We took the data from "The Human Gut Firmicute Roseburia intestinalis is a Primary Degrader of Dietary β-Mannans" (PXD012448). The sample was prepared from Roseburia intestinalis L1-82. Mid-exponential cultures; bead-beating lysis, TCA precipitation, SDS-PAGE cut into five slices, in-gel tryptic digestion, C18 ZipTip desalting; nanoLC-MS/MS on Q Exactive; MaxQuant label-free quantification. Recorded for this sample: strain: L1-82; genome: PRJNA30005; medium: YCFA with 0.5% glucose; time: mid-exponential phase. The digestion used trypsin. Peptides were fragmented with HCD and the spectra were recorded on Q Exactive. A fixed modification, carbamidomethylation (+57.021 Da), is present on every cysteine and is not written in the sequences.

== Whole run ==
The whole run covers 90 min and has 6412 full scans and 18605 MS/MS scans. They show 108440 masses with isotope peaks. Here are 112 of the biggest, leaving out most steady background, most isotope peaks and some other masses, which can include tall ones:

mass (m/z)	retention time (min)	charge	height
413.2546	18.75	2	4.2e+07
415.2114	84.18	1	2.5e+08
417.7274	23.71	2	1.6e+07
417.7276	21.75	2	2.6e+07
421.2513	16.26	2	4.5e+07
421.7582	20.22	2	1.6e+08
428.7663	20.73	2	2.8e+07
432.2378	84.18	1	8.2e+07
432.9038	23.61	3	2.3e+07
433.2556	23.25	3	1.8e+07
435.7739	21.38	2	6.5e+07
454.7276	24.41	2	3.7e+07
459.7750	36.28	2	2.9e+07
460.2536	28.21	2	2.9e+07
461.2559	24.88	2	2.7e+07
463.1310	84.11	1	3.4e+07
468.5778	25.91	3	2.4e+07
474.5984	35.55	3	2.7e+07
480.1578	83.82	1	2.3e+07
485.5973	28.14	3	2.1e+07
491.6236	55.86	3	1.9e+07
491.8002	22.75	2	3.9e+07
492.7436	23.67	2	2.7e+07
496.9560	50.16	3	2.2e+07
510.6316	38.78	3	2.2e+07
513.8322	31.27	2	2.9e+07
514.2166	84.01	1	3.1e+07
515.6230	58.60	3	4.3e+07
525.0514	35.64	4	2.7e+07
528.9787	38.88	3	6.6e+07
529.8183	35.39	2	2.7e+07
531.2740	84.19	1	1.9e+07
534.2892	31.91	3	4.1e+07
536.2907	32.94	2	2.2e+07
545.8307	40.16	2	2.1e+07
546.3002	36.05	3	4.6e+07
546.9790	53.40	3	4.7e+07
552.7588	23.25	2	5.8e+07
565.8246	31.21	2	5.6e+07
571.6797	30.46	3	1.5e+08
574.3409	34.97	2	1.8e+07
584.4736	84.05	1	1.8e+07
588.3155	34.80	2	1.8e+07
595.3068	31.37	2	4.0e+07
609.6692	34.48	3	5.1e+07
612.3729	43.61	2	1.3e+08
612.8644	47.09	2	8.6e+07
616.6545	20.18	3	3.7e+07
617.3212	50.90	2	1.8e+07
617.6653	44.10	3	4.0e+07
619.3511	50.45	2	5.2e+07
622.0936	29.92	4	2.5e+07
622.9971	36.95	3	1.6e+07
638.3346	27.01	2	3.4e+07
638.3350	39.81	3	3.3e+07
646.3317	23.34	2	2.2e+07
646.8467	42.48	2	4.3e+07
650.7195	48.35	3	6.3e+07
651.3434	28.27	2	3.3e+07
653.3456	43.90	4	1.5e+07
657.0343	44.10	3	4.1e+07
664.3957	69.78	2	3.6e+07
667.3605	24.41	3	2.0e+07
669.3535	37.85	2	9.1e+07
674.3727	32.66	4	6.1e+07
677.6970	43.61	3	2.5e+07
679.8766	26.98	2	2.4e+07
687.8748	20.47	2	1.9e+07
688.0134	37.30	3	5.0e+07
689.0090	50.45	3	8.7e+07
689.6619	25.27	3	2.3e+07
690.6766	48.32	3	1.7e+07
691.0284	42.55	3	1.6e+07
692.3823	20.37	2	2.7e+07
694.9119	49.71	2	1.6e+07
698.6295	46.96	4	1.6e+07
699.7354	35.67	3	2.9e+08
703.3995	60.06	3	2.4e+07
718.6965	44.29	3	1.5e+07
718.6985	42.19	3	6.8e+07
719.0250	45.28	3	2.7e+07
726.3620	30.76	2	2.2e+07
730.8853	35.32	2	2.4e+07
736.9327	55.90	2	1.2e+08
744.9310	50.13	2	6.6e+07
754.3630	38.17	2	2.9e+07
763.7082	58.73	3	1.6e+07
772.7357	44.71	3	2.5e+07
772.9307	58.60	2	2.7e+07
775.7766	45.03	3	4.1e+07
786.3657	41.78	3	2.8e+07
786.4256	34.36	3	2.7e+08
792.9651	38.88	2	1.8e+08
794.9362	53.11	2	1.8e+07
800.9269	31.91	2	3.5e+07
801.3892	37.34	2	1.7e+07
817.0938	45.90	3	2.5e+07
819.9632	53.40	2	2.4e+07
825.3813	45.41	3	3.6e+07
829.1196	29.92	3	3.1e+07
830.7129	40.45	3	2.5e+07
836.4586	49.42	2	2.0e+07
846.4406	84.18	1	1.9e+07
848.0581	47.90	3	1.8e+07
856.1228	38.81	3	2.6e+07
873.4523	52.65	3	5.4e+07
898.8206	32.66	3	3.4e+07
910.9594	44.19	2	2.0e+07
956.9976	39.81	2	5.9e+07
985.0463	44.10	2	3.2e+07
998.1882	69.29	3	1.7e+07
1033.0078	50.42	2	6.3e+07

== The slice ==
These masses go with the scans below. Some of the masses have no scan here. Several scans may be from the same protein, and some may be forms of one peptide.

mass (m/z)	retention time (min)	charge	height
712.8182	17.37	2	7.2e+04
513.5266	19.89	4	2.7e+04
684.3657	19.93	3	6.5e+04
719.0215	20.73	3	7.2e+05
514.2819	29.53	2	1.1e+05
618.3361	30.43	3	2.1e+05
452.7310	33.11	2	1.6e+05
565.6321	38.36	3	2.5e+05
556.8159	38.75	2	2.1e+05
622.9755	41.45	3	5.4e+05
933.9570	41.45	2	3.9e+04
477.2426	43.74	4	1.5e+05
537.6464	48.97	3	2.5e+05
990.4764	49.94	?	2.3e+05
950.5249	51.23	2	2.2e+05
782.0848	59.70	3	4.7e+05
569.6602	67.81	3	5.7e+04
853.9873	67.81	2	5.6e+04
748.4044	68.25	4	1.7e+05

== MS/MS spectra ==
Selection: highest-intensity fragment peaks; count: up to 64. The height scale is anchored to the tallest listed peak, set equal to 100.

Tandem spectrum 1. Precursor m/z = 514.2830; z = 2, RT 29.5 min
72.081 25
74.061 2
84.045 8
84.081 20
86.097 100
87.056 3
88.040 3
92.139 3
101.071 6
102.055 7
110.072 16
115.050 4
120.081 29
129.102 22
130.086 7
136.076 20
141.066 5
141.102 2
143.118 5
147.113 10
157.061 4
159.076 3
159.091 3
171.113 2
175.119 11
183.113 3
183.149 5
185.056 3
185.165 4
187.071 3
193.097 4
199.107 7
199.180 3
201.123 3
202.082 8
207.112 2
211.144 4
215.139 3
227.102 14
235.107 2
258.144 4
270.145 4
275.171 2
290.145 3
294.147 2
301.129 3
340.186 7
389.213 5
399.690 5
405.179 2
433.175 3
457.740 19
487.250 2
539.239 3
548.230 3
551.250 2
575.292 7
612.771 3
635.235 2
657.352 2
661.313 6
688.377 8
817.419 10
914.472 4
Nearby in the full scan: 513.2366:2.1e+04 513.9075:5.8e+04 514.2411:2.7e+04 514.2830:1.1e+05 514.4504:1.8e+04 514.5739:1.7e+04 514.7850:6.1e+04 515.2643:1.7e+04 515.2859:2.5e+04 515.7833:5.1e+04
Peak annotations: 147.113 [y1], 275.171 [y2], 389.213 [y3], 575.292 [y4], 688.377 [y5], 817.419 [y6], 914.472 [y7], 457.740 [y7^2], 211.144 [b2], 340.186 [b3], 129.102 [y1-H2O], 130.086 [y1-NH3], 258.144 [y2-NH3], 183.149 [a2], 84.045 [imm. E-H2O], 84.081 [imm. K-NH3], 86.097 [imm. L/I], 87.056 [imm. N], 101.071 [imm. Q], 102.055 [imm. E], 159.091 [imm. W]
Candidate sequences:
* LPELWNQK	99%

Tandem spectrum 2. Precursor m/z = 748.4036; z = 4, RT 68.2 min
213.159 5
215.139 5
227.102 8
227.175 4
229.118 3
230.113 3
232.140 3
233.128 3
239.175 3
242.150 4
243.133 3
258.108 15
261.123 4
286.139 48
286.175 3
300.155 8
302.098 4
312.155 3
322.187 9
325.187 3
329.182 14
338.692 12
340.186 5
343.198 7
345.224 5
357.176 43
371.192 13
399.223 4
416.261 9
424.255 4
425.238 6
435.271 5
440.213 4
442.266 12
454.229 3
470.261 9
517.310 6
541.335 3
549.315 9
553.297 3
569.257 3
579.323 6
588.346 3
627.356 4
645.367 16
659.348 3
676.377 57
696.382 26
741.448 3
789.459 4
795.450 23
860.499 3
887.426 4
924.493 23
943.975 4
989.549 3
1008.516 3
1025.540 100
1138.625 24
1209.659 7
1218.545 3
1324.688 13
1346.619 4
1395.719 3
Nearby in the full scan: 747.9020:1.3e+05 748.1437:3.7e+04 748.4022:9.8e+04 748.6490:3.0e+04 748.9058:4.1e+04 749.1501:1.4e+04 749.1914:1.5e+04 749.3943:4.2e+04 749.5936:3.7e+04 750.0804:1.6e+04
Peak annotations: -
Candidate sequences: no confident match

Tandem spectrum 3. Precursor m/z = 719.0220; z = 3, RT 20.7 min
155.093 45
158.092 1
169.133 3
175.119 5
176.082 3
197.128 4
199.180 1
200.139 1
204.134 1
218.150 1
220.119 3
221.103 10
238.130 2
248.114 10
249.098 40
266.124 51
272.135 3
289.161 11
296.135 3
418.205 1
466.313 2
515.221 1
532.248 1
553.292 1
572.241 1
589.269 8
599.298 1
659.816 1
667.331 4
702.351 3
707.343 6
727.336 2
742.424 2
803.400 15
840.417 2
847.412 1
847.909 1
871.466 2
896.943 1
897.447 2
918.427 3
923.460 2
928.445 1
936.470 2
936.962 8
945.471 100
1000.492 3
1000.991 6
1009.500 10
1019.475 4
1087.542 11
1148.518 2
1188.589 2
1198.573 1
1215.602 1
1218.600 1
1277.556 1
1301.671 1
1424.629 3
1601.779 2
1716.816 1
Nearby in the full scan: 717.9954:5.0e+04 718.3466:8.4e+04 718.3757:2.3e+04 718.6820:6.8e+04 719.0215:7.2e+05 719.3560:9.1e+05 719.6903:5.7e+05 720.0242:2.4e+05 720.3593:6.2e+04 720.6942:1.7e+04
Peak annotations: 175.119 [y1], 289.161 [y2], 418.205 [y3], 532.248 [y4], 589.269 [y5], 702.351 [y6], 803.400 [y7], 918.427 [y8], 1019.475 [y9], 1148.518 [y10], 1277.556 [y11], 1424.629 [y12], 847.412 [y14^2], 896.943 [y15^2], 945.471 [y16^2], 1009.500 [y17^2], 266.124 [b2], 158.092 [y1-NH3], 272.135 [y2-NH3], 515.221 [y4-NH3], 572.241 [y5-NH3], 936.470 [y16-H2O^2], 936.962 [y16-NH3^2], 1000.492 [y17-H2O^2], 1000.991 [y17-NH3^2], 248.114 [b2-H2O], 249.098 [b2-NH3], 238.130 [a2], 169.133 [int(PV-CO)], 197.128 [int(PV)], 466.313 [int(PVIR)], 742.424 [int(PVIRFE)], 847.909 [y14^2 M+1], 897.447 [y15^2 M+1]
Candidate sequences:
* HQPVIRFEETDTLGNENR	99%

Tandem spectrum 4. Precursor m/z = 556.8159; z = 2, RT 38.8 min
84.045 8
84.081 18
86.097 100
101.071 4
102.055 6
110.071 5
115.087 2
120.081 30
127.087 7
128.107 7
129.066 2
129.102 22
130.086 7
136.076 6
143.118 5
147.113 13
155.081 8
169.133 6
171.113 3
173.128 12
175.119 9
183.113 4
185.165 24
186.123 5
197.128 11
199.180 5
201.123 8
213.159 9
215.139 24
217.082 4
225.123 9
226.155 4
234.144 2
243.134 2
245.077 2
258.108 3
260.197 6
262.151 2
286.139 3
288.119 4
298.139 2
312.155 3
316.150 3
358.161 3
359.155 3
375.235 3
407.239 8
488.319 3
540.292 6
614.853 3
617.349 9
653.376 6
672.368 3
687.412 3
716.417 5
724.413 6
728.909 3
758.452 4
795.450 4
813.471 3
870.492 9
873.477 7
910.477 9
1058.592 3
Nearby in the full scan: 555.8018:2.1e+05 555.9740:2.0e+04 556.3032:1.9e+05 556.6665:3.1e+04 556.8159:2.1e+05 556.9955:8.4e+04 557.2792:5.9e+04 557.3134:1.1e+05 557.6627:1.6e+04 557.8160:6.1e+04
Peak annotations: 147.113 [y1], 260.197 [y2], 617.349 [y5], 716.417 [y6], 813.471 [y7], 407.239 [y7^2], 870.492 [y8], 243.134 [b2], 129.102 [y1-H2O], 130.086 [y1-NH3], 225.123 [b2-H2O], 102.055 [a1], 215.139 [a2], 312.155 [int(PVD)], 358.161 [int(DEI)], 84.045 [imm. E-H2O], 84.081 [imm. K-NH3], 86.097 [imm. L/I]
Candidate sequences:
* ELGPVDEILK	99%
Likely co-fragmented peptide: VTDAAIAFFR, charge 2, m/z 555.80; its peaks: 175.119 [y1], 201.123 [b2], 316.150 [b3], 540.292 [y4], 653.376 [y5], 724.413 [y6], 795.450 [y7], 910.477 [y8]

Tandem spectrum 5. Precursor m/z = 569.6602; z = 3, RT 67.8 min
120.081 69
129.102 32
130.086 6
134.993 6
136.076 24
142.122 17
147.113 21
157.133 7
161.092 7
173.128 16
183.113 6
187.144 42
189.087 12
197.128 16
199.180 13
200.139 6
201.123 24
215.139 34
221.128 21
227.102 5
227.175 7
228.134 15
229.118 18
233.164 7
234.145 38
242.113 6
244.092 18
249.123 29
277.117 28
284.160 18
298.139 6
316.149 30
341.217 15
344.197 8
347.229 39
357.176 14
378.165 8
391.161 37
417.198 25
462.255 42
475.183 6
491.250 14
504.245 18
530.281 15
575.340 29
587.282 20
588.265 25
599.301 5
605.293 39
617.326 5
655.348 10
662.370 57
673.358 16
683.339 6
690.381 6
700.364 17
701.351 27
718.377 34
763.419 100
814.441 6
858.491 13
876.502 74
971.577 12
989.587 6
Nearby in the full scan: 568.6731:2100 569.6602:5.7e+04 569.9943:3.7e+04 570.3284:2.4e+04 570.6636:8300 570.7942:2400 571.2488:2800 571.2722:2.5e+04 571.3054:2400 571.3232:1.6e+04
Peak annotations: 147.113 [y1], 234.145 [y2], 347.229 [y3], 462.255 [y4], 575.340 [y5], 662.370 [y6], 763.419 [y7], 876.502 [y8], 989.587 [y9], 215.139 [b2], 491.250 [b4], 605.293 [b5], 718.377 [b6], 129.102 [y1-H2O], 130.086 [y1-NH3], 858.491 [y8-H2O], 971.577 [y9-H2O], 197.128 [b2-H2O], 344.197 [b3-H2O], 587.282 [b5-H2O], 588.265 [b5-NH3], 700.364 [b6-H2O], 701.351 [b6-NH3], 814.441 [b7-NH3], 187.144 [a2], 690.381 [a6], 161.092 [int(TS-CO)], 173.128 [int(SL-CO)], 183.113 [int(SL-H2O)], 189.087 [int(TS)], 199.180 [int(LL-CO)], 200.139 [int(NL-CO)], 201.123 [int(SL)], 221.128 [int(TF-CO)], 227.175 [int(LL)], 228.134 [int(NL)], 229.118 [int(LD)], 244.092 [int(EN)], 249.123 [int(TF)], 277.117 [int(FE)], 298.139 [int(SLD-H2O)], 316.149 [int(SLD)], 341.217 [int(NLL)], 357.176 [int(ENL)], 378.165 [int(TFE)], 391.161 [int(FEN)], 417.198 [int(TSLD)], 504.245 [int(FENL)], 120.081 [imm. F]
Candidate sequences:
* ITFENLLLTSLDLSK	99%

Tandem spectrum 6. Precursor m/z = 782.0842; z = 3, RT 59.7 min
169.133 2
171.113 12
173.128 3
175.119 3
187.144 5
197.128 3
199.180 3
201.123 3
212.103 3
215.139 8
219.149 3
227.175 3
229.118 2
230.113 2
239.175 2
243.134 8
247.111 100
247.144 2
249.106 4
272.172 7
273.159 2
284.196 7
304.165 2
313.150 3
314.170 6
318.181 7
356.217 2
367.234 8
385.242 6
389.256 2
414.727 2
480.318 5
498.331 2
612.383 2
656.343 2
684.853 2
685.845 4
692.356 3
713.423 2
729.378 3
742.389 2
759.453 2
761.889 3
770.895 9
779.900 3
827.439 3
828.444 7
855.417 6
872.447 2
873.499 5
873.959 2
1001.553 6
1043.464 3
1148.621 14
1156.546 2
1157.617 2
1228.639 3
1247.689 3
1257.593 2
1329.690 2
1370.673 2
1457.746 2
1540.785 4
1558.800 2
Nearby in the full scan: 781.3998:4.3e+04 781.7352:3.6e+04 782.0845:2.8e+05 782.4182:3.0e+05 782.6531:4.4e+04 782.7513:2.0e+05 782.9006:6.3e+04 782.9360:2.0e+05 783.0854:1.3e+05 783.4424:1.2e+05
Peak annotations: -
Candidate sequences: unassigned
A peptide near this m/z would explain some peaks: IGFVFQNFNLLPR, charge 2, m/z 782.94; its peaks: 171.113 [b2], 175.119 [y1], 272.172 [y2], 318.181 [b3], 612.383 [y5], 759.453 [y6], 873.499 [y7], 1001.553 [y8], 1148.621 [y9], 1247.689 [y10]

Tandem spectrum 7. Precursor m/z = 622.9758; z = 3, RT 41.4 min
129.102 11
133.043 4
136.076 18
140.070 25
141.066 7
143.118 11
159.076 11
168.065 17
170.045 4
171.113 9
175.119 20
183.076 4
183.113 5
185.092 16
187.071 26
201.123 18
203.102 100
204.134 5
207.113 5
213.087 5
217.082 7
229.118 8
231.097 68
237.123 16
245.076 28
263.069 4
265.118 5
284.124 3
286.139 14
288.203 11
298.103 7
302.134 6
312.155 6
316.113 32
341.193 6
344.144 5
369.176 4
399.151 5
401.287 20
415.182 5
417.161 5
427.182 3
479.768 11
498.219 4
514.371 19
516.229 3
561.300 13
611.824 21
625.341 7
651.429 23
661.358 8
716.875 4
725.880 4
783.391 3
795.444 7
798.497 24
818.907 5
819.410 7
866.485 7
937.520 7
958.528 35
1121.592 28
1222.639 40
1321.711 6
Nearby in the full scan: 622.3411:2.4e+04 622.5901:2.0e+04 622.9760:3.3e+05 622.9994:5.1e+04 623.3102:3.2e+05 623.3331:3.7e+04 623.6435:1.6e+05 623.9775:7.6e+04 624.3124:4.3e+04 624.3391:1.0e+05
Peak annotations: 175.119 [y1], 288.203 [y2], 401.287 [y3], 514.371 [y4], 651.429 [y5], 798.497 [y6], 958.528 [y7], 479.768 [y7^2], 1121.592 [y8], 561.300 [y8^2], 1222.639 [y9], 611.824 [y9^2], 1321.711 [y10], 661.358 [y10^2], 725.880 [y11^2], 783.391 [y12^2], 818.907 [y13^2], 231.097 [b2], 302.134 [b3], 417.161 [b4], 716.875 [y11-H2O^2], 213.087 [b2-H2O], 284.124 [b3-H2O], 399.151 [b4-H2O], 203.102 [a2], 159.076 [int(AD-CO)], 183.113 [int(VT-H2O)], 187.071 [int(AD)], 201.123 [int(VT)], 217.082 [int(DE-CO)], 229.118 [int(EV)], 237.123 [int(TY-CO)], 245.076 [int(DE)], 265.118 [int(TY)], 298.103 [int(EAD-H2O)], 316.113 [int(EAD)], 344.144 [int(DEV)], 415.182 [int(ADEV)], 133.043 [imm. C(cam)], 136.076 [imm. Y], 819.410 [y13^2 M+1]
Candidate sequences:
* TEADEVTYCFHIILR	99%
Likely co-fragmented peptide: VADLGVDM[Oxidation]LAAGIGNIHGK, charge 3, m/z 623.00; its peaks: 171.113 [b2], 204.134 [y2], 286.139 [b3], 341.193 [y3], 625.341 [y6], 795.444 [y8], 866.485 [y9], 937.520 [y10]

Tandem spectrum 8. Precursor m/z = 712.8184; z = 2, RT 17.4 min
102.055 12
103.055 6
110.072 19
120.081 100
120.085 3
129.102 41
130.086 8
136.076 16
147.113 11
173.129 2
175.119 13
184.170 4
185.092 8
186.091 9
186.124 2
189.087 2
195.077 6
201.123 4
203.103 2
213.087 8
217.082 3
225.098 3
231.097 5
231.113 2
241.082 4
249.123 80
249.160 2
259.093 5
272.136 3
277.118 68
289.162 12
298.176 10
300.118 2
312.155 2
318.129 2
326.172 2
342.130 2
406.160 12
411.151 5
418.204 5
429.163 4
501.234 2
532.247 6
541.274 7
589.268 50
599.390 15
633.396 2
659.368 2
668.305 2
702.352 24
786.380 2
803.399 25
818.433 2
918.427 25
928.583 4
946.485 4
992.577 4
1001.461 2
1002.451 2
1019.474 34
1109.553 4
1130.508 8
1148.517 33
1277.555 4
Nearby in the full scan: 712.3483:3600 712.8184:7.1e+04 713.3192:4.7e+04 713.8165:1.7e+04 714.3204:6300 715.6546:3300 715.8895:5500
Compared with scan 3, the neutral mass is about 730.42 Da lighter. Shared peaks include that scan's y4, y5, y6, y7, y8, y9, y10 and y11.
Peak annotations: 175.119 [y1], 289.162 [y2], 418.204 [y3], 532.247 [y4], 589.268 [y5], 702.352 [y6], 803.399 [y7], 918.427 [y8], 1019.474 [y9], 1148.517 [y10], 1277.555 [y11], 277.118 [b2], 406.160 [b3], 272.136 [y2-NH3], 786.380 [y7-NH3], 1001.461 [y9-H2O], 1002.451 [y9-NH3], 501.234 [y9-H2O^2], 1130.508 [y10-H2O], 249.123 [a2], 189.087 [int(TD-CO)], 203.103 [int(ET-CO)], 213.087 [int(ET-H2O)], 217.082 [int(TD)], 231.097 [int(ET)], 241.082 [int(EE-H2O)], 259.093 [int(EE)], 300.118 [int(TDT-H2O)], 318.129 [int(TDT)], 102.055 [imm. E], 120.081 [imm. F]
Candidate sequences:
* FEETDTLGNENR	99%

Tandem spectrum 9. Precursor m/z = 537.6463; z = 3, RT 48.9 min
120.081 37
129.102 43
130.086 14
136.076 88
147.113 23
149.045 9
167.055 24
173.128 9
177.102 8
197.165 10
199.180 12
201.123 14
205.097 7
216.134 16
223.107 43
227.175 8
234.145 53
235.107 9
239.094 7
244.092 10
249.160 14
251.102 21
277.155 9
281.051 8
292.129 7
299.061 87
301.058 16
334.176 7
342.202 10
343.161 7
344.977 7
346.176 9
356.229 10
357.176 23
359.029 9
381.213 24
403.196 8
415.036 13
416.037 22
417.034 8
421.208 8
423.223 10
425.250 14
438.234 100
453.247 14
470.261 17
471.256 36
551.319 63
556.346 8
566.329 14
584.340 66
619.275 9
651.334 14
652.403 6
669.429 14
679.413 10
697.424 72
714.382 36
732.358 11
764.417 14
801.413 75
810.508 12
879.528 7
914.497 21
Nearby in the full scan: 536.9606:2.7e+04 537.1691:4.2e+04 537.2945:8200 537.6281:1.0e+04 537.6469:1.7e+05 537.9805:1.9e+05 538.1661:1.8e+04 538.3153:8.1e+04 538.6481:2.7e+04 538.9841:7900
Peak annotations: 147.113 [y1], 234.145 [y2], 381.213 [y3], 438.234 [y4], 551.319 [y5], 714.382 [y6], 801.413 [y7], 914.497 [y8], 356.229 [b3], 471.256 [b4], 584.340 [b5], 697.424 [b6], 810.508 [b7], 129.102 [y1-H2O], 130.086 [y1-NH3], 216.134 [y2-H2O], 421.208 [y4-NH3], 453.247 [b4-H2O], 566.329 [b5-H2O], 679.413 [b6-H2O], 879.528 [b8-H2O], 556.346 [a5], 669.429 [a6], 173.128 [int(LS-CO)], 177.102 [int(GF-CO)], 199.180 [int(LL-CO)], 201.123 [int(LS)], 205.097 [int(GF)], 223.107 [int(SY-CO)], 227.175 [int(LL)], 235.107 [int(FS)], 244.092 [int(QD)], 249.160 [int(YI-CO)], 251.102 [int(SY)], 277.155 [int(YI)], 292.129 [int(GFS)], 334.176 [int(YIG)], 342.202 [int(DLL)], 343.161 [int(VQD)], 357.176 [int(QDL)], 470.261 [int(QDLL)], 120.081 [imm. F], 136.076 [imm. Y]
Candidate sequences:
* KVQDLLLSYIGFSK	99%

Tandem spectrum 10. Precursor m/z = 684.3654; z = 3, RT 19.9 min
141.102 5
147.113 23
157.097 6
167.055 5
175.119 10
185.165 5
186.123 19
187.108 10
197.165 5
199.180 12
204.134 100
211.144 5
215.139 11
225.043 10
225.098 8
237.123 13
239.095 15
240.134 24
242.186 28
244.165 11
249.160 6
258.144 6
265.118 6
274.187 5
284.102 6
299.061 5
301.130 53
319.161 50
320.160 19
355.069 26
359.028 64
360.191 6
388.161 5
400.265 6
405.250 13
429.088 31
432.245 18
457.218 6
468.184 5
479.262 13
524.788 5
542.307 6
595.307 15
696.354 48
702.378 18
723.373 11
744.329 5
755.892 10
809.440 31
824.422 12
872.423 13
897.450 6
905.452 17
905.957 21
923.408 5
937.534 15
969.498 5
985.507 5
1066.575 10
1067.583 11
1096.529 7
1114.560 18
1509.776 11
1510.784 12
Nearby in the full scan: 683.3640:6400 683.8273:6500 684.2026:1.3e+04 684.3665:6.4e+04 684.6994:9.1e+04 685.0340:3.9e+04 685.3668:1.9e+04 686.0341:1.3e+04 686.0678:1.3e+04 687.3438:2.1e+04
Peak annotations: 147.113 [y1], 204.134 [y2], 319.161 [y3], 432.245 [y4], 595.307 [y5], 696.354 [y6], 809.440 [y7], 937.534 [y8], 1066.575 [y9], 1509.776 [y13], 905.452 [y15^2], 969.498 [y16^2], 242.186 [b2], 405.250 [b3], 542.307 [b4], 872.423 [b7], 985.507 [b8], 1114.560 [b9], 186.123 [y2-H2O], 187.108 [y2-NH3], 524.788 [y9-H2O^2], 1096.529 [b9-H2O], 215.139 [int(LT)], 225.098 [int(HS)], 237.123 [int(TY-CO)], 240.134 [int(EK-H2O)], 258.144 [int(EK)], 265.118 [int(TY)], 301.130 [int(YH)], 388.161 [int(YHS)], 468.184 [int(HSNE)], 905.957 [y15^2 M+1], 1067.583 [y9 M+1], 1510.784 [y13 M+1]
Candidate sequences:
* IKYHSNEIEKLTYIDGK	99%

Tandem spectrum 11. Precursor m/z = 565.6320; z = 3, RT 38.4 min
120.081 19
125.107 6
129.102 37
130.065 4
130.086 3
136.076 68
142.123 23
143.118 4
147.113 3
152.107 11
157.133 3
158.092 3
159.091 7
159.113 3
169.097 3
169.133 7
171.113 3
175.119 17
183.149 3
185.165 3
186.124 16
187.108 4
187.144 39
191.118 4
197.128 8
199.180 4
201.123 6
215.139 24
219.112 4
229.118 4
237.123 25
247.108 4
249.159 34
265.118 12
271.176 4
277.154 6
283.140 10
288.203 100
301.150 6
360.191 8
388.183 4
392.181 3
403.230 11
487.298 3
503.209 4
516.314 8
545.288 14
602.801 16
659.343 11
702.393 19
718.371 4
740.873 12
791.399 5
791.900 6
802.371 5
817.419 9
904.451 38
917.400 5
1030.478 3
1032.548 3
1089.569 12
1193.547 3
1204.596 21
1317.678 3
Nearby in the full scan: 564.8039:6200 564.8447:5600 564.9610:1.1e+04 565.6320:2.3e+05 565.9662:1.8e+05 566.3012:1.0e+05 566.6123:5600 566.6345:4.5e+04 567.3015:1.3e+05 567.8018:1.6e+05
Peak annotations: 175.119 [y1], 288.203 [y2], 403.230 [y3], 516.314 [y4], 702.393 [y5], 817.419 [y6], 904.451 [y7], 1032.548 [y8], 1089.569 [y9], 545.288 [y9^2], 1204.596 [y10], 602.801 [y10^2], 1317.678 [y11], 659.343 [y11^2], 740.873 [y12^2], 791.399 [y13^2], 215.139 [b2], 158.092 [y1-NH3], 271.176 [y2-NH3], 197.128 [b2-H2O], 360.191 [b3-H2O], 187.144 [a2], 186.124 [int(GK)], 201.123 [int(ID-CO)], 229.118 [int(ID)], 237.123 [int(TY-CO)], 247.108 [int(TY-H2O)], 249.159 [int(YI-CO)], 265.118 [int(TY)], 277.154 [int(YI)], 301.150 [int(DGK)], 388.183 [int(DGKS)], 392.181 [int(YID)], 136.076 [imm. Y], 159.091 [imm. W], 791.900 [y13^2 M+1]
Candidate sequences:
* LTYIDGKSDWIDLR	99%

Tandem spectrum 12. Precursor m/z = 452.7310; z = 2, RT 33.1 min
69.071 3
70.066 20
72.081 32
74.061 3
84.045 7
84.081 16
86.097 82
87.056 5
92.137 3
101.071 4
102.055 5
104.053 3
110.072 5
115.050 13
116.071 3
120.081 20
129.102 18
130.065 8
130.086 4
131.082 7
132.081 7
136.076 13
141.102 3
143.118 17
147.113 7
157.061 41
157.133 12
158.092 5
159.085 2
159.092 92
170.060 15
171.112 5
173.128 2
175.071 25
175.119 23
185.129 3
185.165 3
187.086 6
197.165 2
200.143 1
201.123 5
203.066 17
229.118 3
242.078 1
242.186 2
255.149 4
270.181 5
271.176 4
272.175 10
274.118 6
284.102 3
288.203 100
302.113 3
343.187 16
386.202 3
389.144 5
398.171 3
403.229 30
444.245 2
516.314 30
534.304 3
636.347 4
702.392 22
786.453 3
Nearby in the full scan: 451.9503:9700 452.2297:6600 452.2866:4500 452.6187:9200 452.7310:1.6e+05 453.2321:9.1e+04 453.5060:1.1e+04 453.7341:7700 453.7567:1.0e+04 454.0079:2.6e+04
Against scan 11, this peptide measures about 790.43 Da lighter. Recurring here: that scan's y1, y2, y3, y4 and y5.
Peak annotations: 175.119 [y1], 288.203 [y2], 403.229 [y3], 516.314 [y4], 702.392 [y5], 203.066 [b2], 389.144 [b3], 158.092 [y1-NH3], 271.176 [y2-NH3], 386.202 [y3-NH3], 343.187 [y5-NH3^2], 175.071 [a2], 201.123 [int(ID-CO)], 229.118 [int(ID)], 274.118 [int(DW-CO)], 302.113 [int(DW)], 86.097 [imm. L/I], 159.092 [imm. W]
Candidate sequences:
* SDWIDLR	99%

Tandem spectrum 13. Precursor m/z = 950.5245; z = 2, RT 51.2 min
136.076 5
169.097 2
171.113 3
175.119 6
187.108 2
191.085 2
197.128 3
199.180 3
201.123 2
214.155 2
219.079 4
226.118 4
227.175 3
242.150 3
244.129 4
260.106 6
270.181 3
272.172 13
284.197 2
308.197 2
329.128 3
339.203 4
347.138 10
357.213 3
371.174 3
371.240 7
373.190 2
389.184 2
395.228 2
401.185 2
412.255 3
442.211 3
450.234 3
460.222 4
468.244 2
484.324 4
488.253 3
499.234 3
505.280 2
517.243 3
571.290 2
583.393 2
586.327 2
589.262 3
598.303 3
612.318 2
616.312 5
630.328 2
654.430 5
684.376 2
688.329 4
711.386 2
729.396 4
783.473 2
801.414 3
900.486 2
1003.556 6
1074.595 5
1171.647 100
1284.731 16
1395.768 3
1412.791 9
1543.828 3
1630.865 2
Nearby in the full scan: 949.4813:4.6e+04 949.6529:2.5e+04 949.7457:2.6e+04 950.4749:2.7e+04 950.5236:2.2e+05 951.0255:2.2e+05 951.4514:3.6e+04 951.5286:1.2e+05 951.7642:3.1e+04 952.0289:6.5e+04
Peak annotations: 175.119 [y1], 272.172 [y2], 371.240 [y3], 484.324 [y4], 583.393 [y5], 654.430 [y6], 783.473 [y7], 1003.556 [y9], 1074.595 [y10], 1171.647 [y11], 586.327 [y11^2], 1284.731 [y12], 1412.791 [y13], 1543.828 [y14], 1630.865 [y15], 171.113 [b2], 270.181 [b3], 357.213 [b4], 488.253 [b5], 616.312 [b6], 729.396 [b7], 1395.768 [y13-NH3], 339.203 [b4-H2O], 598.303 [b6-H2O], 711.386 [b7-H2O], 169.097 [int(PA)], 187.108 [int(VS)], 191.085 [int(SM-CO)], 197.128 [int(VP)], 214.155 [int(QL-CO)], 219.079 [int(SM)], 226.118 [int(PAG)], 242.150 [int(QL)], 244.129 [int(GVS)], 260.106 [int(MQ)], 284.197 [int(AVI)], 329.128 [int(SMQ-H2O)], 347.138 [int(SMQ)], 373.190 [int(MQL)], 389.184 [int(PAGY)], 460.222 [int(SMQL)], 589.262 [int(PAGYEA)], 136.076 [imm. Y]
Candidate sequences:
* LGVSMQLPAGYEAVIVPR	99%

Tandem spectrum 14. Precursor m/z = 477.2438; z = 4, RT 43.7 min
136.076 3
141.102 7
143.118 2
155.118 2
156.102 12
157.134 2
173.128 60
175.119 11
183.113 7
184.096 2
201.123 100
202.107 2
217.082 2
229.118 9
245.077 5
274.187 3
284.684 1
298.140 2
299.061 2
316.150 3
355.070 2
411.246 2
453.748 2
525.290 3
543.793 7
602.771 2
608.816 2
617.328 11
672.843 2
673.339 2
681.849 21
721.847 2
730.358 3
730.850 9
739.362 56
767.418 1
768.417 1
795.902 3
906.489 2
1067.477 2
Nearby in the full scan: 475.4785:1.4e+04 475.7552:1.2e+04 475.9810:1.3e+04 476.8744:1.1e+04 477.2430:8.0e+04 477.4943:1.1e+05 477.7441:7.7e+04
Peak annotations: 175.119 [y1], 274.187 [y2], 411.246 [y3], 525.290 [y4], 767.418 [y6], 543.793 [y8^2], 617.328 [y9^2], 681.849 [y10^2], 739.362 [y11^2], 795.902 [y12^2], 229.118 [b2], 316.150 [b3], 906.489 [y7-NH3], 453.748 [y7-NH3^2], 608.816 [y9-NH3^2], 672.843 [y10-H2O^2], 673.339 [y10-NH3^2], 730.358 [y11-H2O^2], 730.850 [y11-NH3^2], 298.140 [b3-H2O], 201.123 [a2], 217.082 [int(DE-CO)], 245.077 [int(DE)], 136.076 [imm. Y]
Candidate sequences:
* DISLDEFYREINHVR	99%

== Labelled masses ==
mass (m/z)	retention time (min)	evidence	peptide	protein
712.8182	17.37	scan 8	FEETDTLGNENR	dut
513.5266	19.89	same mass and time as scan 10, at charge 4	IKYHSNEIEKLTYIDGK	dut
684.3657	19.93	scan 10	IKYHSNEIEKLTYIDGK	dut
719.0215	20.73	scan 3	HQPVIRFEETDTLGNENR	dut
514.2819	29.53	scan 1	LPELWNQK	ypwA
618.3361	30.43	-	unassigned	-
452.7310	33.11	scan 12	SDWIDLR	dut
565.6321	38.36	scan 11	LTYIDGKSDWIDLR	dut
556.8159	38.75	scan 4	ELGPVDEILK	ypwA
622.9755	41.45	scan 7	TEADEVTYCFHIILR	ypwA
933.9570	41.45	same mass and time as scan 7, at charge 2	TEADEVTYCFHIILR	ypwA
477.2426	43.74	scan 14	DISLDEFYREINHVR	ypwA
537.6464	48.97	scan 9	KVQDLLLSYIGFSK	ypwA
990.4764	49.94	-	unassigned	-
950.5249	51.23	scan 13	LGVSMQLPAGYEAVIVPR	dut
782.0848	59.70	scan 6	unassigned	-
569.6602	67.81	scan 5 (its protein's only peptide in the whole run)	ITFENLLLTSLDLSK	Leucine Rich Repeat protein (C7GDH7) (rests on one peptide)
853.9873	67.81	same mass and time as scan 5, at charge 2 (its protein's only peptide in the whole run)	ITFENLLLTSLDLSK	Leucine Rich Repeat protein (C7GDH7) (rests on one peptide)
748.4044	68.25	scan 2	unassigned	-

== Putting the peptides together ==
- Scans 1, 4, 7, 9 and 14: 5 peptides of Metal-dependent carboxypeptidase (ypwA, C7G902). These scans cover residues 210-223, 327-341, 347-361, 378-385 and 435-444 of its 500 residues.
- Scans 3, 8, 10, 11, 12 and 13: 6 peptides of dUTP diphosphatase (dut, C7GGC8). These scans cover residues 8-31, 48-65 and 120-137 of its 146 residues.